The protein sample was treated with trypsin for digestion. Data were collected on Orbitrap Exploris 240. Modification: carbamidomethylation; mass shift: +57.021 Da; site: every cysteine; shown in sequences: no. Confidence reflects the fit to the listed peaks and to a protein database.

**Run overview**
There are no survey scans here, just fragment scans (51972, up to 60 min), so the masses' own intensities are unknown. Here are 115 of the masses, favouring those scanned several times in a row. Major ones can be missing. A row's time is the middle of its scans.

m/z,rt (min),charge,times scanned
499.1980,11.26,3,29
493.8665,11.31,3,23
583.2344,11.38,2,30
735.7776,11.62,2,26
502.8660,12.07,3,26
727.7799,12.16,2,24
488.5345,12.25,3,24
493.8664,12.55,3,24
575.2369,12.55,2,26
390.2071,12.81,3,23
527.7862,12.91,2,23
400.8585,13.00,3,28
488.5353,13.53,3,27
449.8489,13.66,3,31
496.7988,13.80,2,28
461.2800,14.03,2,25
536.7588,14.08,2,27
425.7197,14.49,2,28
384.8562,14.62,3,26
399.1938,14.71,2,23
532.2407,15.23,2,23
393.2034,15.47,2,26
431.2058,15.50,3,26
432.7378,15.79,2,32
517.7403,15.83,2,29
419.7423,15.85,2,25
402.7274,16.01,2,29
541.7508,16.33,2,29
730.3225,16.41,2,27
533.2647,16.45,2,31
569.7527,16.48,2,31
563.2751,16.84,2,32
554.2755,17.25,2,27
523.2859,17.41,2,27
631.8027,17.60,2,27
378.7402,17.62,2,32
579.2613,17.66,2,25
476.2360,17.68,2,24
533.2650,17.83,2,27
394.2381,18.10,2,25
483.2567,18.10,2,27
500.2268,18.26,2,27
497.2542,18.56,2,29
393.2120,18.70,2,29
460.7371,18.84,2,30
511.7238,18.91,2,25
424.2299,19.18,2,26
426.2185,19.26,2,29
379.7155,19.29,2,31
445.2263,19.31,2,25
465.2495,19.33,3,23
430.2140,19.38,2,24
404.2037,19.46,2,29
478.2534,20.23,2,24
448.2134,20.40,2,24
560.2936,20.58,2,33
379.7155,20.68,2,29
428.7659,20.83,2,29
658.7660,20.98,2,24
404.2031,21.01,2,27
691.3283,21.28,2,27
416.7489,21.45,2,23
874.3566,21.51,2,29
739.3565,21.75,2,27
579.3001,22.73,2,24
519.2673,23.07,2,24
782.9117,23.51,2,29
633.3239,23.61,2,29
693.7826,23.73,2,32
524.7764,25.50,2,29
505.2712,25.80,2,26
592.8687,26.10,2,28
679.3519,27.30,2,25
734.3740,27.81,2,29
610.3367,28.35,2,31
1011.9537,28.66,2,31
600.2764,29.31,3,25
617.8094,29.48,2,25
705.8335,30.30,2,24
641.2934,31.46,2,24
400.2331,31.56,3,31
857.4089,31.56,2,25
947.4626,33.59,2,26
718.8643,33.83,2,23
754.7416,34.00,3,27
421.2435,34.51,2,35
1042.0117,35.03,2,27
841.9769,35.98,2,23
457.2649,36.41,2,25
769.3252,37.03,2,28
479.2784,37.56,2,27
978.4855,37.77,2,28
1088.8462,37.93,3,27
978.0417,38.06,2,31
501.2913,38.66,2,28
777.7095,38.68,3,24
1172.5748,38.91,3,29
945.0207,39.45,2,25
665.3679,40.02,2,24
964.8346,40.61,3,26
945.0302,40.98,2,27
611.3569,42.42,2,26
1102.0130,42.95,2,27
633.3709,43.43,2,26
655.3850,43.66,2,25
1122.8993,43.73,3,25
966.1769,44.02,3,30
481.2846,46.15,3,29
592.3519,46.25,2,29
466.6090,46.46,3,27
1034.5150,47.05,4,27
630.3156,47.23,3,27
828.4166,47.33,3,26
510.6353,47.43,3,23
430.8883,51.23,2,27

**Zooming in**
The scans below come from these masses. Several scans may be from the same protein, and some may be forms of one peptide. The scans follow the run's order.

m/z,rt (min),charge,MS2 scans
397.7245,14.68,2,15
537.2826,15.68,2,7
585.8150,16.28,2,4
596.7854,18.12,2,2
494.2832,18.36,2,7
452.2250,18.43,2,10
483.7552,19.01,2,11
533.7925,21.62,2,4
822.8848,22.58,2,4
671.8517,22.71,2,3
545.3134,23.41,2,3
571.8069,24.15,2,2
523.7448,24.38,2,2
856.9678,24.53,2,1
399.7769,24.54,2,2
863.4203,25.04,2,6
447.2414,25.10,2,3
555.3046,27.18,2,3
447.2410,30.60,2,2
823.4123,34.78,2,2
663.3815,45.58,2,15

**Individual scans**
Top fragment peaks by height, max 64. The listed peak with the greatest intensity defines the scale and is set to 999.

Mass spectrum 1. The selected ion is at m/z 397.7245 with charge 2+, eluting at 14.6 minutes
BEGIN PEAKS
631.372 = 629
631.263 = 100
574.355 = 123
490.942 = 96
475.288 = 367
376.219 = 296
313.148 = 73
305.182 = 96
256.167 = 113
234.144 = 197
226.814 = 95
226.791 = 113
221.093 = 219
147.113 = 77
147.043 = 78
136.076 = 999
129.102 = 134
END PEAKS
Best hit: YGVVAASK (99%)
Peak annotations: {"129.102": "y1-H2O", "136.076": "immonium Y", "147.113": "y1", "221.093": "b2", "234.144": "y2", "256.167": "GVV internal", "305.182": "y3", "376.219": "y4", "475.288": "y5", "574.355": "y6", "631.372": "y7"}

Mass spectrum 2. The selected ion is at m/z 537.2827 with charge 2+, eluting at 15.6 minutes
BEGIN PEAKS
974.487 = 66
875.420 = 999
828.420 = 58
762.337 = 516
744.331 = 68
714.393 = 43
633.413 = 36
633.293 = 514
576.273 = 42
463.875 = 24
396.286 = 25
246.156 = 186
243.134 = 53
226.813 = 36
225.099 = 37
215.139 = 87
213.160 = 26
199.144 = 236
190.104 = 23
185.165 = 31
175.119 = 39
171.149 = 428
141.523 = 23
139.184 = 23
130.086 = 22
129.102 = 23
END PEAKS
Best hit: VVLEGNTDAR (99%)
Peak annotations: {"171.149": "a2", "175.119": "y1", "185.165": "VL-CO internal", "199.144": "b2", "213.160": "VL internal", "215.139": "LE-CO internal", "243.134": "LE internal", "246.156": "y2", "576.273": "y5", "633.293": "y6", "744.331": "y7-H2O", "762.337": "y7", "875.420": "y8", "974.487": "y9"}

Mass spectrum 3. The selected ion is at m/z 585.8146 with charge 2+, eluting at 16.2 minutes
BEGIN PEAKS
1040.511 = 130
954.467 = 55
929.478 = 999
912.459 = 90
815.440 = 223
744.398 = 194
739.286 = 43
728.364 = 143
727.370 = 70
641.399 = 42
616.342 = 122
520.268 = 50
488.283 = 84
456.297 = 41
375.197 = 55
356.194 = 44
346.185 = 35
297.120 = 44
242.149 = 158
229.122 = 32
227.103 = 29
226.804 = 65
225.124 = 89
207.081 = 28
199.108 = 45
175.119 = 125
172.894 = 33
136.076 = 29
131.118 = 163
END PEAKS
Best hit: LQNAQQLAER (99%)
Peak annotations: {"175.119": "y1", "225.124": "b2-NH3", "242.149": "b2", "356.194": "b3", "375.197": "y3", "488.283": "y4", "520.268": "y9-H2O++", "616.342": "y5", "727.370": "y6-NH3", "744.398": "y6", "815.440": "y7", "912.459": "y8-NH3", "929.478": "y8", "1040.511": "y9-NH3"}

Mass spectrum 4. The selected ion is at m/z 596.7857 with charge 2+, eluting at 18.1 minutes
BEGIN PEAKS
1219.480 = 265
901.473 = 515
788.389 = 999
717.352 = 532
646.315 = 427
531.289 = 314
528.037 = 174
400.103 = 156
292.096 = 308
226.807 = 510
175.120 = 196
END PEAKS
Best hit: SGM(+15.99)LAADAVADR (99%)
Peak annotations: {"175.120": "y1", "292.096": "b3", "531.289": "y5", "646.315": "y6", "717.352": "y7", "788.389": "y8", "901.473": "y9"}

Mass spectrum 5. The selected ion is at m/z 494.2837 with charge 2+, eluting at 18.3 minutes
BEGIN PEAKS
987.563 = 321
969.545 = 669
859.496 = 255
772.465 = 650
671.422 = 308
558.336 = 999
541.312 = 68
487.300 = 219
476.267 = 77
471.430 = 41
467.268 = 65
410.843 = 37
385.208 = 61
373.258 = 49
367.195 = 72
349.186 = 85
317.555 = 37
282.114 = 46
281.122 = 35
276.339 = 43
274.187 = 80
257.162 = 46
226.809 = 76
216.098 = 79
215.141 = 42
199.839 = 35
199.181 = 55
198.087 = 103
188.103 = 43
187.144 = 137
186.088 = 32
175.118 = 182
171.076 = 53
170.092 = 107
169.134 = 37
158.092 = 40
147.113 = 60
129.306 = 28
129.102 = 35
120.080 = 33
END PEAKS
Best hit: QSTIANVVR (99%)
Peak annotations: {"158.092": "y1-NH3", "175.118": "y1", "186.088": "AN internal", "187.144": "TI-CO internal", "188.103": "a2", "198.087": "b2-H2O", "215.141": "TI internal", "216.098": "b2", "257.162": "y2-NH3", "274.187": "y2", "373.258": "y3", "487.300": "y4", "541.312": "y5-NH3", "558.336": "y5", "671.422": "y6", "772.465": "y7", "859.496": "y8", "987.563": "precursor"}

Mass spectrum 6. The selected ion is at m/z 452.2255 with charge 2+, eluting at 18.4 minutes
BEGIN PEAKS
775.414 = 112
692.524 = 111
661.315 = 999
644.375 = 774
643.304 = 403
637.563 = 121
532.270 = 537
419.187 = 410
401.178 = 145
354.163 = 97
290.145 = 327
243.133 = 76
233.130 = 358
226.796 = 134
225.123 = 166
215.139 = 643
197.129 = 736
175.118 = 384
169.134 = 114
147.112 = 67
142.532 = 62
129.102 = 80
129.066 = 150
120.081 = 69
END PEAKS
Best hit: EIELEDR (98%)
Peak annotations: {"175.118": "y1", "215.139": "a2", "225.123": "b2-H2O", "243.133": "b2", "290.145": "y2", "354.163": "b3-H2O", "401.178": "y3-H2O", "419.187": "y3", "532.270": "y4", "643.304": "y5-H2O", "661.315": "y5"}

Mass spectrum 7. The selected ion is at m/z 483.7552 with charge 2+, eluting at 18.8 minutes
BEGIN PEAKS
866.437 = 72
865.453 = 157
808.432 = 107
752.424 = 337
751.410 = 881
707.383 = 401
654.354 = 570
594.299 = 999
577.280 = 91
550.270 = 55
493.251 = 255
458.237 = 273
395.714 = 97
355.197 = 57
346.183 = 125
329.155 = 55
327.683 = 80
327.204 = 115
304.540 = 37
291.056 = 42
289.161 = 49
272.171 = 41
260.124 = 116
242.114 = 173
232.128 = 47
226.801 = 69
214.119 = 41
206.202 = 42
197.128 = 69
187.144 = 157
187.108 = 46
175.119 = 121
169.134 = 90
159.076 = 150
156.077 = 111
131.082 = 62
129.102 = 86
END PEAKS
Best hit: TGTITFGNR (99%)
Peak annotations: {"131.082": "a2", "159.076": "b2", "175.119": "y1", "232.128": "a3", "242.114": "b3-H2O", "260.124": "b3", "289.161": "y2", "329.155": "y3-NH3", "346.183": "y3", "355.197": "b4-H2O", "395.714": "y7-H2O++", "493.251": "y4", "594.299": "y5", "707.383": "y6", "808.432": "y7", "865.453": "y8"}
Probably mixed in: VDPPVPGER (2+), giving y4 458.237, y6 654.354, y7 751.410, y8 866.437

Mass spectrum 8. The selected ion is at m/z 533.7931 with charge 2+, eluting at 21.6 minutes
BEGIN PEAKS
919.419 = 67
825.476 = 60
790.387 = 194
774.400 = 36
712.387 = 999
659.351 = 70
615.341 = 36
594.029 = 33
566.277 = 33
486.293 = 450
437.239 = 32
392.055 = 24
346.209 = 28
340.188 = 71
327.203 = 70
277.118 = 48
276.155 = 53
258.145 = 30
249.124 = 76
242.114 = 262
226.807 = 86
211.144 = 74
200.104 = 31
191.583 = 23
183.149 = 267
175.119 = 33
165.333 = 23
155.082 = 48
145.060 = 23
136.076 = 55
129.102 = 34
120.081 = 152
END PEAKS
Best hit: SGPLPEPIEK (99%)
Peak annotations: {"129.102": "y1-H2O", "145.060": "b2", "155.082": "GP internal", "183.149": "PL-CO internal", "211.144": "PL internal", "242.114": "b3", "258.145": "y2-H2O", "276.155": "y2", "340.188": "LPE internal", "437.239": "PLPE internal", "486.293": "y4", "615.341": "y5", "712.387": "y6", "825.476": "y7"}

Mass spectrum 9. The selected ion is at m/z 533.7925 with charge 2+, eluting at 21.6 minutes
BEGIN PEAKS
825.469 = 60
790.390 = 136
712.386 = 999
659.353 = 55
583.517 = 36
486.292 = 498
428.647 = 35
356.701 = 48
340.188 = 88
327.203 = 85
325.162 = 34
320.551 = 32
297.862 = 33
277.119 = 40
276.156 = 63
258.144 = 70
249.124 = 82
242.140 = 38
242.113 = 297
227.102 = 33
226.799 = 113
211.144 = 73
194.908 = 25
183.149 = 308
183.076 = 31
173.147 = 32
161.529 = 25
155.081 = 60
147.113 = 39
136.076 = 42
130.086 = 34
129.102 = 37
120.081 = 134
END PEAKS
Same precursor as scan 8 and at about the same time. Recurring here: scan 8's b3, y2, y4, y6 and y7.
Best hit: SGPLPEPIEK (99%)
Peak annotations: {"129.102": "y1-H2O", "130.086": "y1-NH3", "147.113": "y1", "155.081": "GP internal", "183.149": "PL-CO internal", "211.144": "PL internal", "227.102": "PE internal", "242.113": "b3", "258.144": "y2-H2O", "276.156": "y2", "340.188": "LPE internal", "356.701": "y6++", "486.292": "y4", "712.386": "y6", "825.469": "y7"}

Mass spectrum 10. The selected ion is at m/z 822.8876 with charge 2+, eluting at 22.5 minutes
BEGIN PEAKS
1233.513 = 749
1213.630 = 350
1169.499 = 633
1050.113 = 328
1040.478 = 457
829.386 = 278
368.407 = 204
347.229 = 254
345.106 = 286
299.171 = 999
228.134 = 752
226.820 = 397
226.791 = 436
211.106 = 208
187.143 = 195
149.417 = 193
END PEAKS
Best hit: LNAIEQM(+15.99)M(+15.99)SFETAK (90%)
Peak annotations: {"211.106": "b2-NH3", "228.134": "b2", "299.171": "b3", "829.386": "y7", "1040.478": "y9-CH4SO", "1233.513": "y10"}

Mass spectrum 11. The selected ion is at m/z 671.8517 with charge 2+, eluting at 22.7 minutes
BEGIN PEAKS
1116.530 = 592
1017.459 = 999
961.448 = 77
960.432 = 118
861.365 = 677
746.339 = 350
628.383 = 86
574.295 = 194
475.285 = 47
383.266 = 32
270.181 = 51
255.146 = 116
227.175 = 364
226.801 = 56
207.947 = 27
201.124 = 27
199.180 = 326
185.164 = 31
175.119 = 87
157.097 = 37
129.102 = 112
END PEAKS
Best hit: LLVGVDGDAQAER (99%)
Peak annotations: {"129.102": "VG-CO internal", "157.097": "VG internal", "175.119": "y1", "199.180": "a2", "227.175": "b2", "270.181": "LVG internal", "383.266": "b4", "574.295": "y5", "746.339": "y7", "861.365": "y8", "960.432": "y9", "1017.459": "y10", "1116.530": "y11"}

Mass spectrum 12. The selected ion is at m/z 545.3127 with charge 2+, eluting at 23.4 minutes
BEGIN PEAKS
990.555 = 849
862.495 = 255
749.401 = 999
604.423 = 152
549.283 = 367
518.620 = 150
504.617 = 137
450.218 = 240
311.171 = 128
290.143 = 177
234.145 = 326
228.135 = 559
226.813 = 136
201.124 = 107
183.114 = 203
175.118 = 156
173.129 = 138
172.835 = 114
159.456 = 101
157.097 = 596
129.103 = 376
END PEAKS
Best hit: VGALSIVSESK (99%)
Peak annotations: {"129.103": "a2", "157.097": "b2", "173.129": "LS-CO internal", "183.114": "LS-H2O internal", "201.124": "LS internal", "228.135": "b3", "234.145": "y2", "450.218": "y4", "549.283": "y5", "749.401": "y7", "862.495": "y8", "990.555": "y10"}

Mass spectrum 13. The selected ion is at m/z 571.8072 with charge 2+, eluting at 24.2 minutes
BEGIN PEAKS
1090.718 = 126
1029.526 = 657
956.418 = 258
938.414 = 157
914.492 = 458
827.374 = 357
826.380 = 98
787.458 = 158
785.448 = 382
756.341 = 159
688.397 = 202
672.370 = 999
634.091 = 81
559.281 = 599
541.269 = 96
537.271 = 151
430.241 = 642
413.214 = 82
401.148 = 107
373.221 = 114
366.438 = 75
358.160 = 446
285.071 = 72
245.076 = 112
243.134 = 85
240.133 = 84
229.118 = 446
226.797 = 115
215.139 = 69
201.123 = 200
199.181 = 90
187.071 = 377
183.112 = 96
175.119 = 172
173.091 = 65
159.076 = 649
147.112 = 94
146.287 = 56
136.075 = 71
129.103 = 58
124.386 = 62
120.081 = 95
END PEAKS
Best hit: LDELLEGPTR (99%)
Peak annotations: {"159.076": "EG-CO internal", "175.119": "y1", "187.071": "EG internal", "201.123": "a2", "215.139": "EL-CO internal", "229.118": "b2", "243.134": "EL internal", "245.076": "DE internal", "358.160": "b3", "373.221": "y3", "413.214": "y4-NH3", "430.241": "y4", "541.269": "y5-H2O", "559.281": "y5", "672.370": "y6", "785.448": "y7", "914.492": "y8", "1029.526": "y9"}

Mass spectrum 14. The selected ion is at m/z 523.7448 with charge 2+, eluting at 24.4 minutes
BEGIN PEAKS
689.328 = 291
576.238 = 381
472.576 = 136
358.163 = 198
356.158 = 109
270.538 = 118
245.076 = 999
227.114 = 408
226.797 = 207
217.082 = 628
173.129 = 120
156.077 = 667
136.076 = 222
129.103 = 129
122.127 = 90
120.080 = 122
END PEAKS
Best hit: DELLGYEAH (99%)
Peak annotations: {"136.076": "immonium Y", "156.077": "y1", "217.082": "a2", "227.114": "y2", "245.076": "b2", "356.158": "y3", "358.163": "b3", "576.238": "y5", "689.328": "y6"}

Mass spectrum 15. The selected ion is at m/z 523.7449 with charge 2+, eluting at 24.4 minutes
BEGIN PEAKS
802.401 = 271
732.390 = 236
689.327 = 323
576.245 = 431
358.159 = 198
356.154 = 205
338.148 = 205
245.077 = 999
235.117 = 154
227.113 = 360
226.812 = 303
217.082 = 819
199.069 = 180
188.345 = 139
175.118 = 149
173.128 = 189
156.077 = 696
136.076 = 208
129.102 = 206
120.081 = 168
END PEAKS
Same precursor as scan 14 and at about the same time. Shared peaks include that scan's b2, b3, y1, y2, y3, y5 and y6.
Best hit: DELLGYEAH (99%)
Peak annotations: {"136.076": "immonium Y", "156.077": "y1", "217.082": "a2", "227.113": "y2", "245.077": "b2", "338.148": "y3-H2O", "356.154": "y3", "358.159": "b3", "576.245": "y5", "689.327": "y6", "802.401": "y7"}

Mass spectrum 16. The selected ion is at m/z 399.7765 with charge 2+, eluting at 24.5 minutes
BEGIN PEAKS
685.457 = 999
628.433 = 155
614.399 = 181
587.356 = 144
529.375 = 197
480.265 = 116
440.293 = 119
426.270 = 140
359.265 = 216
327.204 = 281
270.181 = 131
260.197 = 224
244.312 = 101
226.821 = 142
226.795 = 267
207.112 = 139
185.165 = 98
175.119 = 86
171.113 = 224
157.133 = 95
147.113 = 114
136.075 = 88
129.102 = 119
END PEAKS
Best hit: IGVAVVLK (99%)
Peak annotations: {"129.102": "y1-H2O", "147.113": "y1", "171.113": "b2", "260.197": "y2", "270.181": "b3", "327.204": "GVAV internal", "359.265": "y3", "440.293": "b5", "529.375": "y5", "628.433": "y6", "685.457": "y7"}

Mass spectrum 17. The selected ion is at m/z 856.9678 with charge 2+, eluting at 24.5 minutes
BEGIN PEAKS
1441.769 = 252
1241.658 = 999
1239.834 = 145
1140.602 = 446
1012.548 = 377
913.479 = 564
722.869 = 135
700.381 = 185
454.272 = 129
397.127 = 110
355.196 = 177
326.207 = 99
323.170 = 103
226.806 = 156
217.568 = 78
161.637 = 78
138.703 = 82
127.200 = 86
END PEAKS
Best hit: TGITVTQVNVQSAAAPR (90%)
Peak annotations: {"355.196": "b4-H2O", "454.272": "b5-H2O", "700.381": "y7", "913.479": "y9", "1012.548": "y10", "1140.602": "y11", "1241.658": "y12", "1441.769": "b15"}

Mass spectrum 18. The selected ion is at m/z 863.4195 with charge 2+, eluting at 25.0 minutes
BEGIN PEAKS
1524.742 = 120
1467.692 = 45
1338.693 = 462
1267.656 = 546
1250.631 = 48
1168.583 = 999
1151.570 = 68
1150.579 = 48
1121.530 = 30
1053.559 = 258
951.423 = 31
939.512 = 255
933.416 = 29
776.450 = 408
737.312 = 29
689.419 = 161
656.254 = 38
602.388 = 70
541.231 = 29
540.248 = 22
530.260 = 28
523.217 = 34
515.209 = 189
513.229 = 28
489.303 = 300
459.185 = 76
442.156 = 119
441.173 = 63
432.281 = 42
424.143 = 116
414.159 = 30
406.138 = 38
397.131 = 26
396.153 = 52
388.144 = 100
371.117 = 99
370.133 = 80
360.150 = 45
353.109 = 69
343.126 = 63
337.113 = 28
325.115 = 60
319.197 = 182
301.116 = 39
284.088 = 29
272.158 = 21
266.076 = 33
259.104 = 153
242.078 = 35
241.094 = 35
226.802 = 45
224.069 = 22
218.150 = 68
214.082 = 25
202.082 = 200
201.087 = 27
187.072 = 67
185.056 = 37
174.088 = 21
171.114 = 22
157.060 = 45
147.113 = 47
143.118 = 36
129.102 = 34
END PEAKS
Best hit: SNGEAVDNYSSLGLTAK (99%)
Peak annotations: {"129.102": "y1-H2O", "143.118": "AV-CO internal", "147.113": "y1", "171.114": "AV internal", "174.088": "a2", "185.056": "b2-NH3", "187.072": "GE internal", "201.087": "EA internal", "202.082": "b2", "218.150": "y2", "241.094": "b3-H2O", "242.078": "b3-NH3", "259.104": "b3", "272.158": "GLT internal", "301.116": "NGE internal", "319.197": "y3", "360.150": "a4", "370.133": "b4-H2O", "371.117": "b4-NH3", "388.144": "b4", "432.281": "y4", "441.173": "b5-H2O", "442.156": "b5-NH3", "459.185": "b5", "489.303": "y5", "541.231": "b6-NH3", "602.388": "y6", "656.254": "b7-NH3", "689.419": "y7", "776.450": "y8", "939.512": "y9", "1053.559": "y10", "1150.579": "y11-H2O", "1168.583": "y11", "1250.631": "y12-NH3", "1267.656": "y12", "1338.693": "y13", "1524.742": "y15"}

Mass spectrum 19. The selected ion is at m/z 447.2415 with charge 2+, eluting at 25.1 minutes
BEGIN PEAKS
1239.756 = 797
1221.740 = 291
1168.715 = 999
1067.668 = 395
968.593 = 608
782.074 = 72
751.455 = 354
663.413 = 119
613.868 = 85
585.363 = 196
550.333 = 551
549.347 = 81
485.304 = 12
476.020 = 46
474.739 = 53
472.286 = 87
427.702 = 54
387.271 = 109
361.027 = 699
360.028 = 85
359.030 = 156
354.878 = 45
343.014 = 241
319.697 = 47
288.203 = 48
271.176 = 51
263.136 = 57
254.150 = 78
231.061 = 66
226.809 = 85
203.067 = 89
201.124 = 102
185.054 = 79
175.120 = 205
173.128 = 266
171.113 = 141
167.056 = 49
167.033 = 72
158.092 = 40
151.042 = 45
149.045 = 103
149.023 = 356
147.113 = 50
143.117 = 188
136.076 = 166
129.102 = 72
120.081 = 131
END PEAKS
Best hit: DDIYVLR (98%)
Peak annotations: {"136.076": "immonium Y", "158.092": "y1-NH3", "175.120": "y1", "203.067": "a2", "231.061": "b2", "271.176": "y2-NH3", "288.203": "y2", "387.271": "y3", "550.333": "y4", "663.413": "y5"}

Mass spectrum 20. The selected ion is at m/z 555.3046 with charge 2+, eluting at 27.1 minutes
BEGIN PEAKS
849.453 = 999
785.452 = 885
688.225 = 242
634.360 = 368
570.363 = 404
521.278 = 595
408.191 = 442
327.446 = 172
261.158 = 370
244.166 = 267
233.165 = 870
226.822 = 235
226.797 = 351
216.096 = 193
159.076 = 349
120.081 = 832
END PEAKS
Best hit: LFSQLIGM(+15.99)GK (90%)
Peak annotations: {"120.081": "immonium F", "233.165": "a2", "261.158": "b2", "408.191": "y4", "521.278": "y5", "570.363": "y6-CH4SO", "634.360": "y6", "785.452": "y8-CH4SO", "849.453": "y8"}

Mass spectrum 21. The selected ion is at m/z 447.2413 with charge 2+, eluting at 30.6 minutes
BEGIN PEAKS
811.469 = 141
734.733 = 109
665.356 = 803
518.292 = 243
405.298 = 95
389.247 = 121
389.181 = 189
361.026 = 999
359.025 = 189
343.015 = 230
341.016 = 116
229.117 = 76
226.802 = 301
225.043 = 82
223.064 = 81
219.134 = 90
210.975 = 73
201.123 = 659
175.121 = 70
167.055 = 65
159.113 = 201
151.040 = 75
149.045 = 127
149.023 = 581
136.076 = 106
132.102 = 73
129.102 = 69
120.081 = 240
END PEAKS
Best hit: DLFELTR (75%)
Peak annotations: {"120.081": "immonium F", "175.121": "y1", "201.123": "a2", "229.117": "b2", "389.247": "y3", "518.292": "y4", "665.356": "y5"}

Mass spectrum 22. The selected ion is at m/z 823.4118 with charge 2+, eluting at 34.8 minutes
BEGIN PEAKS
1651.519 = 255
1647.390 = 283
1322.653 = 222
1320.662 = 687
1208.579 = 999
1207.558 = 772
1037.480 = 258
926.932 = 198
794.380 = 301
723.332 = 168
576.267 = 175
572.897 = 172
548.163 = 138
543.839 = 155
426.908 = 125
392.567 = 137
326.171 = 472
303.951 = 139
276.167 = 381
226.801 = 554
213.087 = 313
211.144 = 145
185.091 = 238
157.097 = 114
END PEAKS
Best hit: DPILGLNEAFNADTR (99%)
Peak annotations: {"185.091": "a2", "211.144": "PI internal", "213.087": "b2", "276.167": "y2", "326.171": "b3", "576.267": "y5", "723.332": "y6", "794.380": "y7", "1037.480": "y9", "1207.558": "y11", "1320.662": "y12"}

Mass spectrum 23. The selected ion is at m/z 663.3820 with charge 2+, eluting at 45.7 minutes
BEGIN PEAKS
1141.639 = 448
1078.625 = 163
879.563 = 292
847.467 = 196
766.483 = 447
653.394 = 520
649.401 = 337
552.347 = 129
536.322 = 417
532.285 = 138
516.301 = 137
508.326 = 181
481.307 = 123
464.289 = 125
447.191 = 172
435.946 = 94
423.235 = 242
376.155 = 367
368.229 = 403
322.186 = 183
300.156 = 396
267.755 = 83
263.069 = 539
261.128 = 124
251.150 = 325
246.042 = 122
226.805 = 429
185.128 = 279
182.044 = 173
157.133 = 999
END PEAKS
Best hit: AIDM(+15.99)LLTALHLV (99%)
Peak annotations: {"157.133": "a2", "185.128": "b2", "251.150": "LH internal", "261.128": "M(+15.99)L internal", "263.069": "DM(+15.99) internal", "300.156": "b3", "322.186": "ALH internal", "368.229": "y3", "376.155": "IDM(+15.99) internal", "423.235": "TALH internal", "447.191": "b4", "481.307": "y4", "552.347": "y5", "653.394": "y6", "766.483": "y7", "879.563": "y8", "1141.639": "y10"}

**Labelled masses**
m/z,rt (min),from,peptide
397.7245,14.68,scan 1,YGVVAASK
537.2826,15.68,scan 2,VVLEGNTDAR
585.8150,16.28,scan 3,LQNAQQLAER
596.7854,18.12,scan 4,SGM(+15.99)LAADAVADR
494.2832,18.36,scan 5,QSTIANVVR
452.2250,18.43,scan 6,EIELEDR
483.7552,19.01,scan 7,TGTITFGNR
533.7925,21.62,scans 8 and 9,SGPLPEPIEK
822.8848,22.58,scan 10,LNAIEQM(+15.99)M(+15.99)SFETAK
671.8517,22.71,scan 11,LLVGVDGDAQAER
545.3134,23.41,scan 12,VGALSIVSESK
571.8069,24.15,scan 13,LDELLEGPTR
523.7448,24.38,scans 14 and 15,DELLGYEAH
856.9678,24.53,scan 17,TGITVTQVNVQSAAAPR
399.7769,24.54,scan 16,IGVAVVLK
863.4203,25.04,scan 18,SNGEAVDNYSSLGLTAK
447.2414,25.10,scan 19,DDIYVLR
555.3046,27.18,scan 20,LFSQLIGM(+15.99)GK
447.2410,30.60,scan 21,DLFELTR (uncertain)
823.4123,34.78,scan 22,DPILGLNEAFNADTR
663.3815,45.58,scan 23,AIDM(+15.99)LLTALHLV